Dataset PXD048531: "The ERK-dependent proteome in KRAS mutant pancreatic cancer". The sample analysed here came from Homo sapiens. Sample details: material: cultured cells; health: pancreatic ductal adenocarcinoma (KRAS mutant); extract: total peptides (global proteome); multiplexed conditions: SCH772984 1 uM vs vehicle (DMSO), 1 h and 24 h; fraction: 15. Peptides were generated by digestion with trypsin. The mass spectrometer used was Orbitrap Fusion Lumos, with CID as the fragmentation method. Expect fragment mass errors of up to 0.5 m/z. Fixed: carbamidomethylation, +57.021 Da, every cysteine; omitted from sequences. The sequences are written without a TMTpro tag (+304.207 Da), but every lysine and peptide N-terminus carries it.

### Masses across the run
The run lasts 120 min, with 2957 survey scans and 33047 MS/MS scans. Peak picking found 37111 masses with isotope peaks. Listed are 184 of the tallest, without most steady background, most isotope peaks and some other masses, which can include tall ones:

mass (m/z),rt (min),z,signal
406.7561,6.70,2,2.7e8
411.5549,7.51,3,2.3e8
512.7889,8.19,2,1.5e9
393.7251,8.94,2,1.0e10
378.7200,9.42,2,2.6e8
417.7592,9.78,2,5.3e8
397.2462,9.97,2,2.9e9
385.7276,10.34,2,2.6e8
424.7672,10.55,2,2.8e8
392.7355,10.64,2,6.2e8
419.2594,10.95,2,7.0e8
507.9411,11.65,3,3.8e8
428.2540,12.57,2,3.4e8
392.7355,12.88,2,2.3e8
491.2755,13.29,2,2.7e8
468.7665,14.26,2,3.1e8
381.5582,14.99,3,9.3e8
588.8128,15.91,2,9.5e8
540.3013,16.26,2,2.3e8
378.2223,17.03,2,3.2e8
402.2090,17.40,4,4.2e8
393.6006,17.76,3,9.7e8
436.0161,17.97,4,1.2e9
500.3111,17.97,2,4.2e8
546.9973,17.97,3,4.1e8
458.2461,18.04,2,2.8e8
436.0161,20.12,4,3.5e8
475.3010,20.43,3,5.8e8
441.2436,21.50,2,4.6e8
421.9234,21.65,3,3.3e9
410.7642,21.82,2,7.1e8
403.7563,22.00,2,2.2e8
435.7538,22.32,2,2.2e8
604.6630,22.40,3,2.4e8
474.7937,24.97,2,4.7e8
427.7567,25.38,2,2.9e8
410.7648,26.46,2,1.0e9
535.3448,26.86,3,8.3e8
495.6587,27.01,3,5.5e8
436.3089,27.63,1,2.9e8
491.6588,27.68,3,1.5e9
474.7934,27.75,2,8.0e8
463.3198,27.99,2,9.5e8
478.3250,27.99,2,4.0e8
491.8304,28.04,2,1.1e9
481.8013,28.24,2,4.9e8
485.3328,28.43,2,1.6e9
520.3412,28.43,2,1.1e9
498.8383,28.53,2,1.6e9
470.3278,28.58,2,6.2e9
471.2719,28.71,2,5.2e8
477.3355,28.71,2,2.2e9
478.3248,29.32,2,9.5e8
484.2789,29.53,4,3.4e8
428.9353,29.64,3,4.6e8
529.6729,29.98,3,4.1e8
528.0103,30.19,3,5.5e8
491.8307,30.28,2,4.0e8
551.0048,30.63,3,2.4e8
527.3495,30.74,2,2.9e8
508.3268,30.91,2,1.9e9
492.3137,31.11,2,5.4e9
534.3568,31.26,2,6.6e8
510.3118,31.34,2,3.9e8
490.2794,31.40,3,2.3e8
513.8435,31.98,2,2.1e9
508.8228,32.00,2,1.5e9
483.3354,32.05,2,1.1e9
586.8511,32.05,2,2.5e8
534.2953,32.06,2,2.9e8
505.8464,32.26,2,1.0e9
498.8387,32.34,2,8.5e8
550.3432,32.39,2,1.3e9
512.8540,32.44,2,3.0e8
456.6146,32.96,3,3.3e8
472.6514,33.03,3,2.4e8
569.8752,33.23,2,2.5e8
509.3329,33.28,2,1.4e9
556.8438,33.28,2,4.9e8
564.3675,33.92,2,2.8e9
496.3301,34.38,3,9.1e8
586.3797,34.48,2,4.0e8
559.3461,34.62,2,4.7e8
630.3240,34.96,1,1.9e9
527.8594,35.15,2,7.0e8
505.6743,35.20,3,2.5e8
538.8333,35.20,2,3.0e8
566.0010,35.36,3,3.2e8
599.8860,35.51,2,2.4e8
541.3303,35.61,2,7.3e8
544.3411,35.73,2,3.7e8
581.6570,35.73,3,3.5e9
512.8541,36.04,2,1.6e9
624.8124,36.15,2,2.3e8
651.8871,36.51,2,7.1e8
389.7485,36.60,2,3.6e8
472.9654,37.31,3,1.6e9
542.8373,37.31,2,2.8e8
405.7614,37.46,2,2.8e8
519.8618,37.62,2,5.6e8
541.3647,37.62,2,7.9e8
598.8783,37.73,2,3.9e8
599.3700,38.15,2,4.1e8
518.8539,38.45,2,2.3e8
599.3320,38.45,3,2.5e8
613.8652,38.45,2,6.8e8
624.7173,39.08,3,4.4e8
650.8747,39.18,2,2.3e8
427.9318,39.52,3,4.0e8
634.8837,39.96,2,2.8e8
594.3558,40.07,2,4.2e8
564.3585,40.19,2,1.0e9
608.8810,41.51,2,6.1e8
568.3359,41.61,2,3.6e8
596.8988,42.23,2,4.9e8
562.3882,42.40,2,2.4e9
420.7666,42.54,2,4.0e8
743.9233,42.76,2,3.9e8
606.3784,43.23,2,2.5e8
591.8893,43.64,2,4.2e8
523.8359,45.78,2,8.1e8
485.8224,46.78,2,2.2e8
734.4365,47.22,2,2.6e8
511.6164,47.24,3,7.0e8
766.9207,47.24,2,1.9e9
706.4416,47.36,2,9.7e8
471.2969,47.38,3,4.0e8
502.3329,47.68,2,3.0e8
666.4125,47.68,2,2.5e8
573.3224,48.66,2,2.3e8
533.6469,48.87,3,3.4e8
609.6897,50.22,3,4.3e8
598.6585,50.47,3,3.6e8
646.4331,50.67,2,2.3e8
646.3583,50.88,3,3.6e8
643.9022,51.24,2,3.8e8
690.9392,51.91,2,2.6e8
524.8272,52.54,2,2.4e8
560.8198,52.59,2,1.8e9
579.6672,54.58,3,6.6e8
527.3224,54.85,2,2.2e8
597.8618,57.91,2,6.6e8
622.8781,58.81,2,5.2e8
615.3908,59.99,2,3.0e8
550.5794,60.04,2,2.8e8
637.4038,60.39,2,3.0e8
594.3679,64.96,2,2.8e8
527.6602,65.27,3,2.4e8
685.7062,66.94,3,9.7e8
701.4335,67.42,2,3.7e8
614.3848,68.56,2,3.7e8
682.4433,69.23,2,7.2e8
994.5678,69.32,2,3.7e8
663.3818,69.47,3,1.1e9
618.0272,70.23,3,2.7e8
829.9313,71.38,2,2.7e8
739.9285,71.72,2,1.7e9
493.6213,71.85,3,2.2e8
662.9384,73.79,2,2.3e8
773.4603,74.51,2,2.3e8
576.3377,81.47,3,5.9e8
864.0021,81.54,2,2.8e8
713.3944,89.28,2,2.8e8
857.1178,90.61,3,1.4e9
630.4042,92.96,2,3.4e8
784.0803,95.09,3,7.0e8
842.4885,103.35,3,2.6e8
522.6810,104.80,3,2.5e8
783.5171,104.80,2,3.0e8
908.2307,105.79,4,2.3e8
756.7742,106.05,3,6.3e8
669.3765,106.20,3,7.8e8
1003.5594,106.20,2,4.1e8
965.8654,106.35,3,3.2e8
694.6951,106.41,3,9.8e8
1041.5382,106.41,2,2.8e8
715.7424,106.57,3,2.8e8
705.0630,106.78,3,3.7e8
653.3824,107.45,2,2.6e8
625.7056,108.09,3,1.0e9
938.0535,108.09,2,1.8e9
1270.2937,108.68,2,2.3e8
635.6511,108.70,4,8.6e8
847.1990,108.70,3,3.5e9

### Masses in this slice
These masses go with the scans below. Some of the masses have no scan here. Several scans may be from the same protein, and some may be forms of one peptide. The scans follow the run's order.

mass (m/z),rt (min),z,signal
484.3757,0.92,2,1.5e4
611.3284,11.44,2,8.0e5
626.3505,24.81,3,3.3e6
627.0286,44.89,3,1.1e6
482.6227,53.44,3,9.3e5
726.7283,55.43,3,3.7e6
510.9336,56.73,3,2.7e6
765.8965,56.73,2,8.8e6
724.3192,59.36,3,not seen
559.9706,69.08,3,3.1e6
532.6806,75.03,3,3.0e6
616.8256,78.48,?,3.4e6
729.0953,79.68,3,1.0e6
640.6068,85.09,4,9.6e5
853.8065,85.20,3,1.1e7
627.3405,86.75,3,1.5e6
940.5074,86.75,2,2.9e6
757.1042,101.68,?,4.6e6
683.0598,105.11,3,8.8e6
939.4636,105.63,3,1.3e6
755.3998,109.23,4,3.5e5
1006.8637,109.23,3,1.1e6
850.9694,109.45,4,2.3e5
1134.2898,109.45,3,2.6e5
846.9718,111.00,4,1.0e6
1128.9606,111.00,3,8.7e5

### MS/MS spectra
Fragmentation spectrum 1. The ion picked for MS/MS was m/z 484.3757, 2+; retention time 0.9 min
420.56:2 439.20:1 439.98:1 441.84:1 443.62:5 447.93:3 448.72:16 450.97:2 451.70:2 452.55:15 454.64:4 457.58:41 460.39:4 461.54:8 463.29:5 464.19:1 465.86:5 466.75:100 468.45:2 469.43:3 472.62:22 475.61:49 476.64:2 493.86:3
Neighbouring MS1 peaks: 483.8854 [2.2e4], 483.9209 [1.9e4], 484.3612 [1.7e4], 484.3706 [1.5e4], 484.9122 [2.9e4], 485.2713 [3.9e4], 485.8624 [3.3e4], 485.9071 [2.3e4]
Hits: unknown

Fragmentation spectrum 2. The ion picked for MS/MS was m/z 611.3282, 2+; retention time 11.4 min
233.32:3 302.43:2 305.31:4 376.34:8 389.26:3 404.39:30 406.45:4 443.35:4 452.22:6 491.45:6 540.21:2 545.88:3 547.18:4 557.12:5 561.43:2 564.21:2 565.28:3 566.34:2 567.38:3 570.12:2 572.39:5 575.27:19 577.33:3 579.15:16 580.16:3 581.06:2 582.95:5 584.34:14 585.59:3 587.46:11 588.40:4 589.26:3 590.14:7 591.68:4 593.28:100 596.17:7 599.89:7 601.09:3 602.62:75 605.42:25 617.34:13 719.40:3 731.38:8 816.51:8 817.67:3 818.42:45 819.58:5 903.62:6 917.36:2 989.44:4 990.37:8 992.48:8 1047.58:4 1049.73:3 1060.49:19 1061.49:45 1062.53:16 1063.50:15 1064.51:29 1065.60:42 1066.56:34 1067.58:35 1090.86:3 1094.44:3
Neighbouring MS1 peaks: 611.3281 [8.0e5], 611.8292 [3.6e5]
Hits:
1. VSNPNSSGR (high, 99%)
Peak identities: y(6) 617.34; y(7) 731.38; y(8) 818.42; b(1) 404.39; b(2) 491.45; b(3) 605.42; b(5) 816.51; b(6) 903.62; b(8) 1047.58; y(4)-NH3 389.26; b(3)-H2O 587.46; a(1) 376.34; a(3) 577.33; p-H2O^2 602.62; b(5) isotope 817.67; y(8) isotope 819.58

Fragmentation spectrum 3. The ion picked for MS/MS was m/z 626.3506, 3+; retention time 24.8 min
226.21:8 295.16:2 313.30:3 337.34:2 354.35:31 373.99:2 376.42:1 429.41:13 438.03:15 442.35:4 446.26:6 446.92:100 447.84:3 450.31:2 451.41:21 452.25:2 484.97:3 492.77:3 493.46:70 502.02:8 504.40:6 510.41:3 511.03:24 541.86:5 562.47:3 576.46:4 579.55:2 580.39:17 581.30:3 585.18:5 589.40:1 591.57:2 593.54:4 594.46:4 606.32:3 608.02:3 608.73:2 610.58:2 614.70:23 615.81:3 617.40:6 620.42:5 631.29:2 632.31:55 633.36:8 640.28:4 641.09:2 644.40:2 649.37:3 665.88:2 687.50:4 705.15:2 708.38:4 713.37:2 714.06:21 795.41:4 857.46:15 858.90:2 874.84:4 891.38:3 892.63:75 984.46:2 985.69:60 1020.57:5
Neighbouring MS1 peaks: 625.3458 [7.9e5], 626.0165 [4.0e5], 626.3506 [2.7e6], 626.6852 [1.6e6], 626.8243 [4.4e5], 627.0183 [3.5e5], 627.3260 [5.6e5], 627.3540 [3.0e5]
Hits:
1. AQQPQQPSQEK (high, 99%)
Peak identities: y(1) 451.41; y(2) 580.39; y(3) 708.38; y(4) 795.41; y(5) 892.63; y(5)^2 446.92; y(6) 1020.57; y(6)^2 511.03; y(9)^2 687.50; b(2) 504.40; b(3) 632.31; b(5) 857.46; b(5)^2 429.41; b(6) 985.69; b(6)^2 493.46; b(7)^2 541.86; b(10)^2 714.06; y(2)-H2O 562.47; y(5)-H2O^2 438.03; y(1) isotope 452.25; y(2) isotope 581.30; b(3) isotope 633.36

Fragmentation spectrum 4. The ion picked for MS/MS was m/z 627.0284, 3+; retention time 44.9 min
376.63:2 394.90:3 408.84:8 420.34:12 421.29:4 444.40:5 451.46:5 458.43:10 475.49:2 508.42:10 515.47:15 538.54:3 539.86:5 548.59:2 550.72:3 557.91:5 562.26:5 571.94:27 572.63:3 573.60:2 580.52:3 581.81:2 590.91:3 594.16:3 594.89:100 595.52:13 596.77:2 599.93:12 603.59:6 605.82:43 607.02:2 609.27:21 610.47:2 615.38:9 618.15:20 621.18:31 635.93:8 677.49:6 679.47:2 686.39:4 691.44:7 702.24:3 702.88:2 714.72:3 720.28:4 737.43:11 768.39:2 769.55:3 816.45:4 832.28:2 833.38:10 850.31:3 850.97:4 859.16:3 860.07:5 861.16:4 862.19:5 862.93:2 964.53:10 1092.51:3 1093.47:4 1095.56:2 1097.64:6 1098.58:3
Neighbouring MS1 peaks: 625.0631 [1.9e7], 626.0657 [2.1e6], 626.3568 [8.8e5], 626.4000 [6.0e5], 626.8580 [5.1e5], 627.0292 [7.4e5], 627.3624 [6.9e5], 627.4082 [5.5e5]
Hits:
1. LNM(ox)HVNIQTGK (high, 99%)
Peak identities: y(2) 508.42; y(3) 609.27; y(4) 737.43; y(6) 964.53; b(3) 679.47; b(4) 816.45; b(5)^2 458.43; b(6)^2 515.47; b(7)^2 571.94; b(8)^2 635.93; b(9)^2 686.39; y(5)-NH3 833.38; p-H2O^3 621.18

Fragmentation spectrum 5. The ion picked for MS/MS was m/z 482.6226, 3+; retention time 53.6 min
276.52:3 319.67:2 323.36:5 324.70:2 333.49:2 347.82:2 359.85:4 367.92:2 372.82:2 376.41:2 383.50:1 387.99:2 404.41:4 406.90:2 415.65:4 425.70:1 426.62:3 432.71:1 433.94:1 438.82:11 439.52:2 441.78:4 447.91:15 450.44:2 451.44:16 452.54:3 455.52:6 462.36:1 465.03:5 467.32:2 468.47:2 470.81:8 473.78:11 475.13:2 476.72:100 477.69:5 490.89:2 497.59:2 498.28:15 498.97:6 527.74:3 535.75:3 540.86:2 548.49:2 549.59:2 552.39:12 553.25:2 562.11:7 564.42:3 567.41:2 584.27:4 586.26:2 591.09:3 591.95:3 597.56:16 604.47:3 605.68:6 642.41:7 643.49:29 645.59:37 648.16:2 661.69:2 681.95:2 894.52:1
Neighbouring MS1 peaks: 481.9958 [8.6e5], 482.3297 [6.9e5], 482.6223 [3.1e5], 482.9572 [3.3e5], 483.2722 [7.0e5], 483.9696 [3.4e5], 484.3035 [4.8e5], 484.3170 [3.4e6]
Hits:
1. M(ox)IESLTK (medium, 70%)
2. M(ox)DITLTK (very low, 5%)
3. another sequence or form (very low, 25%)
Peak identities for the leading candidate: y(1) 451.44; y(2) 552.39; b(5)^2 447.91; b(5)-H2O^2 438.82; b(6)^2 or y(6)^2 498.28; p-H2O^3 476.72; y(1) isotope 452.54; y(2) isotope 553.25

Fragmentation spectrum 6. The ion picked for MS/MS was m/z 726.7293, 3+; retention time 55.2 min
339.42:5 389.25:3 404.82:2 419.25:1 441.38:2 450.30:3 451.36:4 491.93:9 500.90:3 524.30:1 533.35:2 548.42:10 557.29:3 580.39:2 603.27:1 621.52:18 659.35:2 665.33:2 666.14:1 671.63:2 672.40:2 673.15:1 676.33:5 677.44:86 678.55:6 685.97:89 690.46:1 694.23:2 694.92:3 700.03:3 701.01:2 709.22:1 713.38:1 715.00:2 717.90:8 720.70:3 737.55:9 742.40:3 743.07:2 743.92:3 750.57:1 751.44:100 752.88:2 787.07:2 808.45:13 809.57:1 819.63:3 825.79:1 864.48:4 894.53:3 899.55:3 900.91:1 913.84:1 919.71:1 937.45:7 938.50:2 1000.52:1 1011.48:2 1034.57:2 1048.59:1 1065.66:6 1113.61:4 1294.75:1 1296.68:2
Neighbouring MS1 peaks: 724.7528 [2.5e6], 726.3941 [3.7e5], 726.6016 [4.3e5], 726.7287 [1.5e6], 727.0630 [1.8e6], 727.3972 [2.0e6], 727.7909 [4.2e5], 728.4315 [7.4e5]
Hits:
1. DHQTITIQEMPEK (high, 99%)
Peak identities: y(1) 451.36; y(2) 580.39; y(3) 677.44; y(3)^2 339.42; y(4) 808.45; y(4)^2 404.82; y(5) 937.45; y(6) 1065.66; y(6)^2 533.35; b(5) 899.55; b(5)^2 450.30; b(6) 1000.52; b(6)^2 500.90; b(7) 1113.61; b(8)^2 621.52; b(9)^2 685.97; b(10)^2 751.44; b(12)^2 864.48; y(3)-H2O 659.35; b(6)-H2O^2 491.93; b(7)-H2O^2 548.42; b(10)-H2O^2 742.40; y(3) isotope 678.55; y(4) isotope 809.57; y(5) isotope 938.50

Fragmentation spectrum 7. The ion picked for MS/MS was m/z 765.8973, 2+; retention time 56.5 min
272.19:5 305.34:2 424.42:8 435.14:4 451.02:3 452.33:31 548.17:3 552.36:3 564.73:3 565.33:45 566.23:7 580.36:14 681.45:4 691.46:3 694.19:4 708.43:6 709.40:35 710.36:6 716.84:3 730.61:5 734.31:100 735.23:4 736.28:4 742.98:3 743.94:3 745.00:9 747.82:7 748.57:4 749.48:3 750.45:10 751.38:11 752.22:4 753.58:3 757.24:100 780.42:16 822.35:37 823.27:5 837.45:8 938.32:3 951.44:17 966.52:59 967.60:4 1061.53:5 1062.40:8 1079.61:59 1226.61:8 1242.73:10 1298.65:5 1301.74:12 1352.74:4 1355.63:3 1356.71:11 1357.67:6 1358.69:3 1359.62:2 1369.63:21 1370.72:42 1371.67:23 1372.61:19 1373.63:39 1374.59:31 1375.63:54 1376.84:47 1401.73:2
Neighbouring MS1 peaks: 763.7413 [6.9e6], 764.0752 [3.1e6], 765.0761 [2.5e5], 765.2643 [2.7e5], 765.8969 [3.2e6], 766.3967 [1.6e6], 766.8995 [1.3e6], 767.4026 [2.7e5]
Hits:
1. FQEAGELYNR (high, 99%)
Peak identities: y(4) 565.33; y(6) 751.38; y(7) 822.35; y(8) 951.44; b(2) 580.36; b(3) 709.40; b(4) 780.42; b(5) 837.45; b(6) 966.52; b(8) 1242.73; b(9) 1356.71; y(2)-NH3 272.19; y(3)-NH3 435.14; b(3)-H2O 691.46; a(1) 424.42; a(2) 552.36; a(3) 681.45; b(1) or y(3) 452.33; y(9) or b(7) 1079.61; p-H2O^2 757.24; y(4) isotope 566.23; b(3) isotope 710.36; y(6) isotope 752.22; y(7) isotope 823.27; b(6) isotope 967.60; b(9) isotope 1357.67

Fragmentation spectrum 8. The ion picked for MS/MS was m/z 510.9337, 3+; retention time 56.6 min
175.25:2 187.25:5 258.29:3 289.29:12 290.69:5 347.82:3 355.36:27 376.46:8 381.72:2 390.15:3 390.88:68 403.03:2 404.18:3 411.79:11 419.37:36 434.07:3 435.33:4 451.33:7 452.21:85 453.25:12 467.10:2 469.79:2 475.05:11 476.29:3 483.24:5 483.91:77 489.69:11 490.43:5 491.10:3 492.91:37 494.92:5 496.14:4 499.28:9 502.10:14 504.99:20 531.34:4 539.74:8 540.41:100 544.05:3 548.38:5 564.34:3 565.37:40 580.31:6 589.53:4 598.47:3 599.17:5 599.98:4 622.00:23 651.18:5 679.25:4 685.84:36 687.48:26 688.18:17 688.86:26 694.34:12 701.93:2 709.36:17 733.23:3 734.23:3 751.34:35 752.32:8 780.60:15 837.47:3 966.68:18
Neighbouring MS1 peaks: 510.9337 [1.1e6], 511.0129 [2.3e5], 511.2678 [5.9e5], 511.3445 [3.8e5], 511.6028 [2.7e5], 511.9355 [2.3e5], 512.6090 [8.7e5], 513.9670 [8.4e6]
Same neutral mass as scan 7, at another charge and at about the same time. Shared peaks include that scan's b(2), b(3), b(4), b(5), b(6), y(4) and y(6).
Hits:
1. FQEAGELYNR (high, 99%)
Peak identities: y(1) 175.25; y(2) 289.29; y(4) 565.37; y(5) 694.34; y(5)^2 347.82; y(6) 751.34; y(6)^2 376.46; y(7)^2 411.79; b(2) 580.31; b(3) 709.36; b(3)^2 355.36; b(4) 780.60; b(4)^2 390.88; b(5) 837.47; b(5)^2 419.37; b(6) 966.68; b(6)^2 483.91; b(8)^2 622.00; b(6)-H2O^2 475.05; y(3) or b(1) 452.21; y(9)^2 or b(7)^2 540.41; p-H2O^3 504.99; y(6) isotope 752.32

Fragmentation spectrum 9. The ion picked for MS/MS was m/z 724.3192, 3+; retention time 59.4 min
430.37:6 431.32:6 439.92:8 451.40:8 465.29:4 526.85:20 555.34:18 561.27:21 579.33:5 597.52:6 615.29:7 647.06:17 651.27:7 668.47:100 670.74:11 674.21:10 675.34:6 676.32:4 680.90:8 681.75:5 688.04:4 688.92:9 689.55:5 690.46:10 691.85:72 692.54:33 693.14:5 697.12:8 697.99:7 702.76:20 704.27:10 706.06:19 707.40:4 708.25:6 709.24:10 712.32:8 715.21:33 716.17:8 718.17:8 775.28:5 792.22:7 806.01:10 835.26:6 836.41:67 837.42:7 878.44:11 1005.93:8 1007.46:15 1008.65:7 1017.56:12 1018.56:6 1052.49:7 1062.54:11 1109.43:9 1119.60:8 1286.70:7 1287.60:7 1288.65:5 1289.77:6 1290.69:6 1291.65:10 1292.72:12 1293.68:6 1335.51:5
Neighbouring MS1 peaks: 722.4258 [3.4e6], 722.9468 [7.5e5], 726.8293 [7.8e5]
Hits:
1. CWGQPEGPYACPECR (high, 99%)
Peak identities: y(4) 561.27; y(6) 792.22; y(8) 1052.49; y(8)^2 526.85; y(9) 1109.43; y(9)^2 555.34; y(11) 1335.51; y(11)^2 668.47; b(1) 465.29; b(2) 651.27; b(3) 708.25; b(4) 836.41; b(6) 1062.54; b(7) 1119.60; b(11)^2 806.01; y(5)-NH3 704.27; y(6)-NH3 775.28; b(9)^2 or b(3)-H2O 690.46; b(4) isotope 837.42

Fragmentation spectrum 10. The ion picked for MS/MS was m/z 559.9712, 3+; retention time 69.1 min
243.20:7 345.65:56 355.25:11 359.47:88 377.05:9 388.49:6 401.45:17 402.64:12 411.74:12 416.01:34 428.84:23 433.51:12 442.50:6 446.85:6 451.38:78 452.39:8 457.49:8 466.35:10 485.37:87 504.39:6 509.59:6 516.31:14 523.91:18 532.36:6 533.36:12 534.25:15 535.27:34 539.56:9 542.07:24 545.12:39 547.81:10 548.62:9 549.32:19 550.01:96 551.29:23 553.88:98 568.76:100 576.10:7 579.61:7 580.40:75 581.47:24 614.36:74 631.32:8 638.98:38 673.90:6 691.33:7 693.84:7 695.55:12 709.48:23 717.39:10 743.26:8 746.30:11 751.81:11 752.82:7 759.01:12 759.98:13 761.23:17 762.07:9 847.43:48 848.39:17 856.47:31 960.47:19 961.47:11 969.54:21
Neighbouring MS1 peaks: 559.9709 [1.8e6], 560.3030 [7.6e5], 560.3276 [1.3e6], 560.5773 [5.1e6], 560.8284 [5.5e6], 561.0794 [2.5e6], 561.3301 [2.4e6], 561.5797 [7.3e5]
Hits:
1. DCYLLEEK (fairly high, 85%)
2. QFHLTDDDLLR selected as M+1 (very low, 10%)
Peak identities for the leading candidate: y(1) 451.38; y(2) 580.40; y(3) 709.48; y(3)^2 355.25; y(4)^2 411.74; b(3) 743.26; b(4) 856.47; b(4)^2 428.84; b(5) 969.54; b(5)^2 485.37; b(7)^2 614.36; y(6)^2 or b(6)^2 550.01; y(1) isotope 452.39; y(2) isotope 581.47

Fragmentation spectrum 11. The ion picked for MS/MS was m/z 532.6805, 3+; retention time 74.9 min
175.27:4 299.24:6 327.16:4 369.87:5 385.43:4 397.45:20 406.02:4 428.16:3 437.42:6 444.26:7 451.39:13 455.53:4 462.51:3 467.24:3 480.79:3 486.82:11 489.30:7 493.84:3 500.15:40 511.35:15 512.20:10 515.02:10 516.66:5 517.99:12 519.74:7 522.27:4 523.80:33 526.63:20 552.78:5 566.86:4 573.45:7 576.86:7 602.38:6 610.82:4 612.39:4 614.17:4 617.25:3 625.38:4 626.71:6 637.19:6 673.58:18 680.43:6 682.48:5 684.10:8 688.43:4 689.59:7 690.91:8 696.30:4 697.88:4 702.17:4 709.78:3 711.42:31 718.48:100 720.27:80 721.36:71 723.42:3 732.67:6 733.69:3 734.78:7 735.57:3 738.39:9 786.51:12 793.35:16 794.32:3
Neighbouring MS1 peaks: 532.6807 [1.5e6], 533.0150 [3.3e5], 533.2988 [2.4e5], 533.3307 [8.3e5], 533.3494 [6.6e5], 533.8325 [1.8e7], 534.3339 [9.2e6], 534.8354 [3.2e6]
Hits:
1. ALLALPIRPATR (high, 99%)
Peak identities: y(4) 444.26; b(2) 489.30; b(3) 602.38; b(4) 673.58; b(5) 786.51; b(11)^2 711.42; y(7)-NH3 793.35; p-H2O^3 526.63; y(7)-NH3 isotope 794.32

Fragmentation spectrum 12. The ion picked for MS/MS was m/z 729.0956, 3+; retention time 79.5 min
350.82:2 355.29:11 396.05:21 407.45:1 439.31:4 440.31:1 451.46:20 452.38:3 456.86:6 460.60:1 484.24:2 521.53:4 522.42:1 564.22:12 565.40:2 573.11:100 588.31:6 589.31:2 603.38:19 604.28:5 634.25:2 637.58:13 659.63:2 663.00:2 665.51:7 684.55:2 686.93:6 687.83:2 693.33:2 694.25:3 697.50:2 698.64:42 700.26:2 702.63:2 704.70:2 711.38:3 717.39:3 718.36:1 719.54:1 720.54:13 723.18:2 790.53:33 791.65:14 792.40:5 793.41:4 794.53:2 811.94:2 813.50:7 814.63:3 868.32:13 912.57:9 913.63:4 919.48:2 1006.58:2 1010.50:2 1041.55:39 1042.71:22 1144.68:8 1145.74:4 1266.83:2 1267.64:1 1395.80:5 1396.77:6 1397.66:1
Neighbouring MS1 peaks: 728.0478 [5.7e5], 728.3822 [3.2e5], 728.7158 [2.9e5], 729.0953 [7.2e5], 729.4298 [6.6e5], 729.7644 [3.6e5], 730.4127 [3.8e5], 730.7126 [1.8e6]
Hits:
1. QAVPIVEPQEPEIK (high, 99%)
Peak identities: y(1) 451.46; y(3) 693.33; y(4) 790.53; y(4)^2 396.05; y(7) 1144.68; y(7)^2 573.11; y(8)^2 637.58; y(9)^2 686.93; b(3) 603.38; b(5) 813.50; b(6) 912.57; b(7) 1041.55; b(7)^2 521.53; b(10) 1395.80; b(10)^2 698.64; b(13)^2 or y(13)-H2O^2 868.32; y(1) isotope 452.38; b(3) isotope 604.28; y(4) isotope 791.65; b(5) isotope 814.63; b(6) isotope 913.63; b(7) isotope 1042.71; y(7) isotope 1145.74; b(10) isotope 1396.77

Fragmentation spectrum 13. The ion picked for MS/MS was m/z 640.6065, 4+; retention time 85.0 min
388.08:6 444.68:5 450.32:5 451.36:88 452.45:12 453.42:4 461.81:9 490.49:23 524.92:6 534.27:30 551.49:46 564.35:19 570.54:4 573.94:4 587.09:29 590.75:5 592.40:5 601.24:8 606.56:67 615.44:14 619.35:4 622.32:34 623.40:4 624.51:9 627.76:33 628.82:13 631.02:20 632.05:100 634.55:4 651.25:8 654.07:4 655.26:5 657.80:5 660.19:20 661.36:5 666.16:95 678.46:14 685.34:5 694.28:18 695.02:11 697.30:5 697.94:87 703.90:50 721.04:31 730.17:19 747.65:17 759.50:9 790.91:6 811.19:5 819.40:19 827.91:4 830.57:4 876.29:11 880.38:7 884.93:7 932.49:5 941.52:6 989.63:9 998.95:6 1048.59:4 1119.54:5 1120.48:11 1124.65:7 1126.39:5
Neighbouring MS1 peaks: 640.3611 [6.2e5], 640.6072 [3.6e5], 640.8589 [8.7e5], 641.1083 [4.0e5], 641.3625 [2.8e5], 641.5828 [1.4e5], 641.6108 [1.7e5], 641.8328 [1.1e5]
Hits:
1. TGAPQYGSYGTAPVNLNIK (high, 99%)
Peak identities: y(1) 451.36; y(2) 564.35; y(3) 678.46; y(7)^2 551.49; y(8)^2 587.09; y(10)^2 666.16; y(11)^2 747.65; y(12)^2 790.91; b(3) 534.27; b(5) 759.50; b(6)^2 461.81; b(7)^2 490.49; b(9)^2 615.44; b(11)^2 694.28; b(12)^2 730.17; b(14)^2 827.91; b(15)^2 884.93; b(16)^2 941.52; b(8)-H2O 1048.59; b(9)-H2O^2 606.56; b(12)-H2O^2 721.04; b(17)-H2O^2 989.63; y(1) isotope 452.45

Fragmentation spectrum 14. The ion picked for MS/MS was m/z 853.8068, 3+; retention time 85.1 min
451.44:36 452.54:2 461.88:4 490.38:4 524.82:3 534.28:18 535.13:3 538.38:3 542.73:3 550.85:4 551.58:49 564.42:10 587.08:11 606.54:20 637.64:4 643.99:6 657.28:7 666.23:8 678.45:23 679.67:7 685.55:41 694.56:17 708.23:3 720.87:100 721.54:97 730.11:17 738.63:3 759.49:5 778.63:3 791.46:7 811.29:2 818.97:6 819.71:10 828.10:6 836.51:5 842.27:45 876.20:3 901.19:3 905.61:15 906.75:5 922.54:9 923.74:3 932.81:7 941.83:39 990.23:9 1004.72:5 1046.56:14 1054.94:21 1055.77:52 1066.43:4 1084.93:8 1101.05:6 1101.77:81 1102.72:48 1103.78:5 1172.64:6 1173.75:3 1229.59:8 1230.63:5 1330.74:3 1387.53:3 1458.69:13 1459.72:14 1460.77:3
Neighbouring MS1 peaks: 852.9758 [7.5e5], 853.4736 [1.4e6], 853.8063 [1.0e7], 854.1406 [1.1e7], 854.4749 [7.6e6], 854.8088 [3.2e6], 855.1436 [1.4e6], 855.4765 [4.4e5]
Same neutral mass as scan 13, at another charge and at about the same time. Recurring here: scan 13's b(12)^2, b(14)^2, b(16)^2, y(1), y(2), y(3), y(7)^2 and y(8)^2.
Hits:
1. TGAPQYGSYGTAPVNLNIK (high, 99%)
Peak identities: y(1) 451.44; y(2) 564.42; y(3) 678.45; y(5) 905.61; y(7) 1101.77; y(7)^2 551.58; y(8) 1172.64; y(8)^2 587.08; y(9)^2 637.64; y(10) 1330.74; y(13)^2 819.71; y(14)^2 901.19; b(3) 534.28; b(5) 759.49; b(6) 922.54; b(8) 1066.43; b(9) 1229.59; b(10)^2 643.99; b(11)^2 694.56; b(12) 1458.69; b(12)^2 730.11; b(13)^2 778.63; b(14)^2 828.10; b(16)^2 941.83; b(18)^2 1054.94; b(9)-H2O^2 606.54; b(11)-H2O^2 685.55; b(12)-H2O^2 720.87; y(1) isotope 452.54; b(3) isotope 535.13; y(5) isotope 906.75; b(6) isotope 923.74; y(7) isotope 1102.72; y(8) isotope 1173.75; b(9) isotope 1230.63; b(12) isotope 1459.72

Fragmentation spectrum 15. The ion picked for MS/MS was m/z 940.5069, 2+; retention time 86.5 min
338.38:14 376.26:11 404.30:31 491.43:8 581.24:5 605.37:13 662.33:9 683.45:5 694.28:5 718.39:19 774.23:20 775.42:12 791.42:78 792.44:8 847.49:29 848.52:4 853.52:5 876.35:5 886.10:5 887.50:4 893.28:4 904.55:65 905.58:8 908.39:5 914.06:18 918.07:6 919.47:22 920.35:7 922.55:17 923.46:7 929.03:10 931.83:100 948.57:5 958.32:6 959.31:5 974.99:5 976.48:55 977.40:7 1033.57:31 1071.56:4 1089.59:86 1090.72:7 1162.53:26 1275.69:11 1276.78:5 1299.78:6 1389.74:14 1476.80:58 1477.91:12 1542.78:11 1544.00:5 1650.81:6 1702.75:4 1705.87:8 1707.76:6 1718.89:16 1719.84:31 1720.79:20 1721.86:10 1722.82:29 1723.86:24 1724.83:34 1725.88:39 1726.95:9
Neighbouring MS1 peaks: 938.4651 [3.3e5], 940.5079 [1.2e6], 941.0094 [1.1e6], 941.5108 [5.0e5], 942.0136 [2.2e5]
Hits:
1. VSNLEELPLNEYR (high, 99%)
Peak identities: y(2) 338.38; y(4) 581.24; y(5) 694.28; y(6) 791.42; y(7) 904.55; y(8) 1033.57; y(9) 1162.53; y(10) 1275.69; y(11) 1389.74; y(12) 1476.80; b(1) 404.30; b(2) 491.43; b(3) 605.37; b(4) 718.39; b(5) 847.49; b(6) 976.48; b(7) 1089.59; b(9) 1299.78; b(11) 1542.78; b(12) 1705.87; y(7)-NH3 887.50; b(7)-H2O 1071.56; a(1) 376.26; a(6) 948.57; p-H2O^2 931.83; y(6) isotope 792.44; b(5) isotope 848.52; y(7) isotope 905.58; b(6) isotope 977.40; b(7) isotope 1090.72; y(10) isotope 1276.78; y(12) isotope 1477.91

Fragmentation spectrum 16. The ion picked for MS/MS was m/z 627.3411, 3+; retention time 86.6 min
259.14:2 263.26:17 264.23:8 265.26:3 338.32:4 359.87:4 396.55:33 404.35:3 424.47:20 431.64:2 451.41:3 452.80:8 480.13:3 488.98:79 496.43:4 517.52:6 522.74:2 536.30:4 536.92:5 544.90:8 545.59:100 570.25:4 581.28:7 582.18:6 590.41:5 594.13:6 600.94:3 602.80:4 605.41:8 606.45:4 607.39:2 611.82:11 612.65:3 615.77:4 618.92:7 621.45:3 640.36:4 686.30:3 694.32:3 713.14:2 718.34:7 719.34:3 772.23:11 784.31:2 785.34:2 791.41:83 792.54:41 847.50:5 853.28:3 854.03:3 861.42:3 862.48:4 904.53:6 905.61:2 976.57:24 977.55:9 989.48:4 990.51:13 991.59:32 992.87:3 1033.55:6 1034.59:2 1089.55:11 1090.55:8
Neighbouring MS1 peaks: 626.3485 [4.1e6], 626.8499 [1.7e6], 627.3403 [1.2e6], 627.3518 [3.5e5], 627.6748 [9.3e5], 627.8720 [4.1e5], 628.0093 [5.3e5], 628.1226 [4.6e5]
The same neutral mass as scan 15, in a different charge state and at about the same time. The peaks in common include scan 15's b(6), b(7), y(2), y(4), y(5), y(6), y(7) and y(8).
Hits:
1. VSNLEELPLNEYR (high, 99%)
Peak identities: y(2) 338.32; y(4) 581.28; y(5) 694.32; y(6) 791.41; y(6)^2 396.55; y(7) 904.53; y(7)^2 452.80; y(8) 1033.55; b(1) 404.35; b(3) 605.41; b(5) 847.50; b(5)^2 424.47; b(6) 976.57; b(6)^2 488.98; b(7) 1089.55; b(7)^2 545.59; b(11)^2 772.23; b(3) isotope 606.45; y(6) isotope 792.54; y(7) isotope 905.61; b(6) isotope 977.55; y(8) isotope 1034.59; b(7) isotope 1090.55

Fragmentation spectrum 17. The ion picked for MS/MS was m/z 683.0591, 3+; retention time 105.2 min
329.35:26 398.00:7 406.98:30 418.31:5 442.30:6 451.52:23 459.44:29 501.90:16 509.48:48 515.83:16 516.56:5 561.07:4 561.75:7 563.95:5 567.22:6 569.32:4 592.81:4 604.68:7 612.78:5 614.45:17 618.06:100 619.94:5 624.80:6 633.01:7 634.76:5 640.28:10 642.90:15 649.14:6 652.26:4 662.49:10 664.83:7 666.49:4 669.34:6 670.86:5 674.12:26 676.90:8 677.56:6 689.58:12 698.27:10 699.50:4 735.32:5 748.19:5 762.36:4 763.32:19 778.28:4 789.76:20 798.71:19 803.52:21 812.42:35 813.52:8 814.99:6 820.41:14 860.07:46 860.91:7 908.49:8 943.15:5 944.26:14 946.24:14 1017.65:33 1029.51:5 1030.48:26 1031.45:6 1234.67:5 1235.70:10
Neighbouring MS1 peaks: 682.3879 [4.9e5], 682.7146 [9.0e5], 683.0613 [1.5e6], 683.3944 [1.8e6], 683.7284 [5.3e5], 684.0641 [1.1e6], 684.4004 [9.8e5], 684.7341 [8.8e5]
Hits:
1. FDPVGPLPGPNPILPGR (high, 99%)
Peak identities: y(3) 329.35; y(4) 442.30; y(6) 652.26; y(10) 1017.65; y(10)^2 509.48; y(12)^2 614.45; y(13)^2 642.90; y(16)^2 798.71; b(2) 567.22; b(4) 763.32; b(5) 820.41; b(6)^2 459.44; b(7) 1030.48; b(7)^2 515.83; b(9)^2 592.81; b(11)^2 698.27; b(13)^2 803.52; b(14)^2 860.07; b(15)^2 908.49; b(11)-H2O^2 689.58; b(7) isotope 1031.45

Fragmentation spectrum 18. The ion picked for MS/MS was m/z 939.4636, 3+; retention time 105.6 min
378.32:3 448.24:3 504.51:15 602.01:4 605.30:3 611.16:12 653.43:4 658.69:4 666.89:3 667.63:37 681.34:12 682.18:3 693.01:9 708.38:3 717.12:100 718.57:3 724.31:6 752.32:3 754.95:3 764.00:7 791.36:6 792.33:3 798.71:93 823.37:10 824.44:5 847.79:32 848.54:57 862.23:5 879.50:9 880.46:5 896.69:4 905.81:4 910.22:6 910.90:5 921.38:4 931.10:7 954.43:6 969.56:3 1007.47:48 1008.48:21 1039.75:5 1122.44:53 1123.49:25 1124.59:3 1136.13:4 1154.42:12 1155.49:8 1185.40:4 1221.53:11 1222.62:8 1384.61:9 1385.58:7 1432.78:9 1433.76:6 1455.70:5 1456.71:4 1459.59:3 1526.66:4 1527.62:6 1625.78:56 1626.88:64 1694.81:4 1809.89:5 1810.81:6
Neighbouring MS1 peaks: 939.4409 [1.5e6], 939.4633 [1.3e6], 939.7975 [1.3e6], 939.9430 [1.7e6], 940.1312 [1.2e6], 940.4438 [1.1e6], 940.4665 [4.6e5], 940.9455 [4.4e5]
Hits:
1. FTQPTPEDLVYVDPSPDYCLR (high, 99%)
Peak identities: y(3) 448.24; y(6) 823.37; y(8) 1007.47; y(8)^2 504.51; y(9) 1122.44; y(10) 1221.53; y(11) 1384.61; y(11)^2 693.01; y(15)^2 921.38; y(16)^2 969.56; b(3) 681.34; b(5) 879.50; b(9)^2 667.63; b(10) 1432.78; b(10)^2 717.12; b(12)^2 847.79; b(13) 1809.89; a(3) 653.43; y(4) or y(10)^2 611.16; b(11)^2 or y(13)^2 798.71; b(3) isotope 682.18; y(6) isotope 824.44; b(5) isotope 880.46; y(8) isotope 1008.48; y(9) isotope 1123.49; y(10) isotope 1222.62; y(11) isotope 1385.58; b(10) isotope 1433.76; b(13) isotope 1810.81

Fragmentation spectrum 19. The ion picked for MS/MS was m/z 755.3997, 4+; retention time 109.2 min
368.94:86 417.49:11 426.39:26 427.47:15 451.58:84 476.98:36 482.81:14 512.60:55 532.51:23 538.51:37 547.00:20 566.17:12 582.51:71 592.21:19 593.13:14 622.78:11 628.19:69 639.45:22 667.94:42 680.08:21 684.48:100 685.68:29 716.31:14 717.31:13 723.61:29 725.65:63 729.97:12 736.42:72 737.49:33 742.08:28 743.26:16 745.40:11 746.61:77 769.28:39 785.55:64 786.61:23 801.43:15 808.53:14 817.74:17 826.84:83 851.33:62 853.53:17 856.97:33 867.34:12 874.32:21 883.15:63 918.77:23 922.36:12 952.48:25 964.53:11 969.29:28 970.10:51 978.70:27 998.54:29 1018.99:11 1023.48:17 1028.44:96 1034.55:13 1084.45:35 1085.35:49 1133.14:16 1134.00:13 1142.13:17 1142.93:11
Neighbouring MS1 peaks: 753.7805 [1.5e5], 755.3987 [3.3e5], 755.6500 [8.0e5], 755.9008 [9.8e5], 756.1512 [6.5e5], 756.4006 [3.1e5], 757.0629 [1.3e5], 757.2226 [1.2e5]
Hits:
1. ALFCGVACALDSDGTLVLDPTSK (high, 99%)
Peak identities: y(1) 451.58; y(2) 538.51; y(3) 639.45; y(4) 736.42; y(4)^2 368.94; y(5) 851.33; y(5)^2 426.39; y(6) 964.53; y(6)^2 482.81; y(7)^2 532.51; y(10)^2 667.94; y(11)^2 725.65; y(12)^2 769.28; y(13)^2 826.84; y(14)^2 883.15; y(15)^2 918.77; y(16)^2 998.54; b(5) 853.53; b(6) 952.48; b(7) 1023.48; b(11)^2 742.08; b(12)^2 785.55; b(15)^2 922.36; b(16)^2 978.70; b(17)^2 1028.44; b(18)^2 1084.45; b(19)^2 1142.13; b(19)-H2O^2 1133.14; y(4) isotope 737.49

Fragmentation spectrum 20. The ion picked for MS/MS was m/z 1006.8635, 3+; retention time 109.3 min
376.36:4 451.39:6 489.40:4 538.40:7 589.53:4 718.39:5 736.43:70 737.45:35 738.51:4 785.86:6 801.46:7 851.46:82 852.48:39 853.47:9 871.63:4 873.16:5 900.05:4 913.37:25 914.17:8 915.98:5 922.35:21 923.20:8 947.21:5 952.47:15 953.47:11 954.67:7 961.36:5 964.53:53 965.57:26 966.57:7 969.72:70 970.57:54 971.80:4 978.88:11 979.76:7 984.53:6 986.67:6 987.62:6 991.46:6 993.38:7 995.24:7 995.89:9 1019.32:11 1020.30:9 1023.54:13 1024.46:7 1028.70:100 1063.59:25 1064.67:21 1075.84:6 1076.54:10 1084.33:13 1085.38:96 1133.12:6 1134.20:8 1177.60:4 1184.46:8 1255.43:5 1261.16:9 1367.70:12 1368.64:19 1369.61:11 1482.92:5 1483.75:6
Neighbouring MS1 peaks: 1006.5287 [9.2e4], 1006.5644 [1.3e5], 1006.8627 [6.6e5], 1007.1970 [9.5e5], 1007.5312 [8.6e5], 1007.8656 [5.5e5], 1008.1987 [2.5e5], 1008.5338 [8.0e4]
Same neutral mass as scan 19, at another charge and at about the same time. Shared peaks include scan 19's b(7), b(15)^2, b(16)^2, y(1), y(2), y(4), y(5) and y(6).
Hits:
1. ALFCGVACALDSDGTLVLDPTSK (high, 99%)
Peak identities: y(1) 451.39; y(2) 538.40; y(4) 736.43; y(5) 851.46; y(6) 964.53; y(7) 1063.59; b(1) 376.36; b(2) 489.40; b(6) 952.47; b(7) 1023.54; b(10) 1367.70; b(14)^2 871.63; b(15)^2 922.35; b(16)^2 978.88; y(4)-H2O 718.39; b(16)-H2O^2 969.72; b(19)-H2O^2 1133.12; b(15)-H2O^2 or b(15)-NH3^2 913.37; y(4) isotope 737.45; y(5) isotope 852.48; b(6) isotope 953.47; y(6) isotope 965.57; b(7) isotope 1024.46

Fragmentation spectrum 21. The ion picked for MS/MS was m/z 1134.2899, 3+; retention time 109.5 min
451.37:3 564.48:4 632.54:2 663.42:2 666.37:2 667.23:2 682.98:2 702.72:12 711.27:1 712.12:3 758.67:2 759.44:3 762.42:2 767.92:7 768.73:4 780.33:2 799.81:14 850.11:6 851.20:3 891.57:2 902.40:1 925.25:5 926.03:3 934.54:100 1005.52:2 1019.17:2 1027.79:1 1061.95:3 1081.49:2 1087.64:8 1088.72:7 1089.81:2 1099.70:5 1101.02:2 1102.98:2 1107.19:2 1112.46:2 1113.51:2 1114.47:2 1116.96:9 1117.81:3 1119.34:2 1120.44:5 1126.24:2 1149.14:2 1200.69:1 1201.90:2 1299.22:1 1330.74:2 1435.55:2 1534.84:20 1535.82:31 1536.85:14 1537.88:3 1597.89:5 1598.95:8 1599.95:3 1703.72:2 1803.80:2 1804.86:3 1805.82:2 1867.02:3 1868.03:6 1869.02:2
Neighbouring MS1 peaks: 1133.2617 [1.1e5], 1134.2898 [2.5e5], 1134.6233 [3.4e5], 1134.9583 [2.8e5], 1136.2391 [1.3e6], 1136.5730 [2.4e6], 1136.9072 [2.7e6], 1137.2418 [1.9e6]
Hits:
1. TFITSDFM(ox)TGIPATPGNEIPVEVVLK (high, 99%)
Peak identities: y(1) 451.37; y(2) 564.48; y(4) 762.42; y(7) 1087.64; y(12) 1597.89; y(12)^2 799.81; y(13)^2 850.11; y(15) 1867.02; y(15)^2 934.54; b(7) 1116.96; b(11) 1534.84; b(14) 1803.80; y(15)-H2O^2 925.25; b(10)-H2O^2 702.72; y(7) isotope 1088.72; b(7) isotope 1117.81

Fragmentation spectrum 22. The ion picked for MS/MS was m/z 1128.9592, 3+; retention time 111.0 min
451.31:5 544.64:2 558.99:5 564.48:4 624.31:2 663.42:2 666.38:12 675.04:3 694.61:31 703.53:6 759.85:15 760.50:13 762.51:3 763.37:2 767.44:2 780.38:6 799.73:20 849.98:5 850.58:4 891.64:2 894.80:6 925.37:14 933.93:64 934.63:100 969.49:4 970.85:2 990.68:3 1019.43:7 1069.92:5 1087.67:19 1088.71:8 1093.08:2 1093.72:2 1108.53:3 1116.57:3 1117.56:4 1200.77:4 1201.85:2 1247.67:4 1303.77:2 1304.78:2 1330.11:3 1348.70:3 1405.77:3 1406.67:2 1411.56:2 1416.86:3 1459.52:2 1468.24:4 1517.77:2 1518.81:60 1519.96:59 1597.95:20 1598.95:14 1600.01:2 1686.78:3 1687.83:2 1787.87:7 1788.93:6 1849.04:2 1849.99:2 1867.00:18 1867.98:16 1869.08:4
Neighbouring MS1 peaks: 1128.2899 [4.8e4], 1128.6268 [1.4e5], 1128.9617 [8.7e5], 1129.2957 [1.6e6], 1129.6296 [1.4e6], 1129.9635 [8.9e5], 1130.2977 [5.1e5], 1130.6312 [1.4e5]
Against scan 21, the neutral mass is about 15.99 Da lighter. The peaks in common include scan 21's y(1), y(2), y(4), y(7), y(12), y(12)^2, y(13)^2 and y(15). Moved by the same mass: scan 21's b(11) to 1518.81, b(14) to 1787.87.
Hits:
1. TFITSDFMTGIPATPGNEIPVEVVLK (high, 99%)
Peak identities: y(1) 451.31; y(2) 564.48; y(3) 663.42; y(4) 762.51; y(5) 891.64; y(7) 1087.67; y(8) 1200.77; y(12) 1597.95; y(12)^2 799.73; y(13)^2 849.98; y(15) 1867.00; y(24)^2 1416.86; b(3) 666.38; b(4) 767.44; b(6) 969.49; b(7) 1116.57; b(9) 1348.70; b(10) 1405.77; b(11) 1518.81; b(11)^2 759.85; b(13) 1686.78; b(14) 1787.87; b(18)^2 1093.08; y(15)-H2O^2 or y(15)-NH3^2 925.37; y(15)^2 or b(15)-H2O^2 933.93; y(4) isotope 763.37; y(7) isotope 1088.71; y(8) isotope 1201.85; b(10) isotope 1406.67; b(11) isotope 1519.96; y(12) isotope 1598.95; b(13) isotope 1687.83; b(14) isotope 1788.93; y(15) isotope 1867.98

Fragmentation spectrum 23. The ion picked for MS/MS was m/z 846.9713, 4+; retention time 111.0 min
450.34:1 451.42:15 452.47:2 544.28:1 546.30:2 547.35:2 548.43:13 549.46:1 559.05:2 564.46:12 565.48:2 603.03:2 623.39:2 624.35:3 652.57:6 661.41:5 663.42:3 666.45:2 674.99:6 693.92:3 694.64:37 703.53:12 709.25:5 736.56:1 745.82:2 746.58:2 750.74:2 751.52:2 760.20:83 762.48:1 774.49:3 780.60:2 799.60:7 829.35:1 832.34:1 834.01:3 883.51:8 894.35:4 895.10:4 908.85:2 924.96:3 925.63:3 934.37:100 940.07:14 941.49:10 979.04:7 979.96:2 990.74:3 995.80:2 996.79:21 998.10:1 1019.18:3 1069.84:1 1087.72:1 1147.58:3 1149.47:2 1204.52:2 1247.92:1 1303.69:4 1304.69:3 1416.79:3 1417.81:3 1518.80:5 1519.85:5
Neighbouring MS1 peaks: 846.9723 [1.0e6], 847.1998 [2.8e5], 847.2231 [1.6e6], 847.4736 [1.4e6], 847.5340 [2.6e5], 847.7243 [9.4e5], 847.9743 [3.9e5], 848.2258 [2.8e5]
Same neutral mass as scan 22, at another charge and at about the same time. The peaks in common include that scan's b(11), b(11)^2, y(1), y(2), y(3) and y(24)^2.
Hits:
1. TFITSDFMTGIPATPGNEIPVEVVLK (high, 99%)
Peak identities: y(1) 451.42; y(2) 564.46; y(3) 663.42; y(15)^2 934.37; y(17)^2 1019.18; y(24)^2 1416.79; b(10)^2 703.53; b(11) 1518.80; b(11)^2 760.20; b(10)-H2O^2 694.64; a(6) 941.49; y(1) isotope 452.47; y(2) isotope 565.48; b(11) isotope 1519.85

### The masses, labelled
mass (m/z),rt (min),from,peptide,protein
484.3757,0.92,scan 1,unassigned,-
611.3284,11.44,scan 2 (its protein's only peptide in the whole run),VSNPNSSGR,ASH1L (rests on one peptide)
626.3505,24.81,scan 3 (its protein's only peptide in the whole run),AQQPQQPSQEK,COG1 (rests on one peptide)
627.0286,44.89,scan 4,LNM(ox)HVNIQTGK,APLP2
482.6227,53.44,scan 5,M(ox)IESLTK (uncertain),"RUVBL2, if the peptide is right"
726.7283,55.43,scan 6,DHQTITIQEMPEK,MCM3
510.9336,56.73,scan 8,FQEAGELYNR,PDCD11
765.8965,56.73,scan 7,FQEAGELYNR,PDCD11
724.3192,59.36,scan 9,CWGQPEGPYACPECR,TRIM11
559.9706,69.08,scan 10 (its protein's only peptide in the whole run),DCYLLEEK,SSX2IP (rests on one peptide)
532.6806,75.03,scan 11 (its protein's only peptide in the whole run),ALLALPIRPATR,RTL8C (rests on one peptide)
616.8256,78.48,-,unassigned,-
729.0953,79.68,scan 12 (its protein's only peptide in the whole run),QAVPIVEPQEPEIK,TCF20 (rests on one peptide)
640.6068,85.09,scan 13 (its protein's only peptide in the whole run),TGAPQYGSYGTAPVNLNIK,FIP1L1 (rests on one peptide)
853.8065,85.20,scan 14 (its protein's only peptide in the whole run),TGAPQYGSYGTAPVNLNIK,FIP1L1 (rests on one peptide)
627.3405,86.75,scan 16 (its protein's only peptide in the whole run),VSNLEELPLNEYR,AIFM2 (rests on one peptide)
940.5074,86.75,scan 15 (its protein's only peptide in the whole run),VSNLEELPLNEYR,AIFM2 (rests on one peptide)
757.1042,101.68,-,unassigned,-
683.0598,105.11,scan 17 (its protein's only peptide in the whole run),FDPVGPLPGPNPILPGR,FBXO7 (rests on one peptide)
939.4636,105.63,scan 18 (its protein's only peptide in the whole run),FTQPTPEDLVYVDPSPDYCLR,WNT5B (rests on one peptide)
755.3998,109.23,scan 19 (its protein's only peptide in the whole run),ALFCGVACALDSDGTLVLDPTSK,EXOSC5 (rests on one peptide)
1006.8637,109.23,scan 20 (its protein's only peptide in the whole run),ALFCGVACALDSDGTLVLDPTSK,EXOSC5 (rests on one peptide)
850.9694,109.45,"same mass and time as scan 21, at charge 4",TFITSDFM(ox)TGIPATPGNEIPVEVVLK,GMPS
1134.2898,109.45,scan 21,TFITSDFM(ox)TGIPATPGNEIPVEVVLK,GMPS
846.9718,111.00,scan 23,TFITSDFMTGIPATPGNEIPVEVVLK,GMPS
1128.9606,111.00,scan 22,TFITSDFMTGIPATPGNEIPVEVVLK,GMPS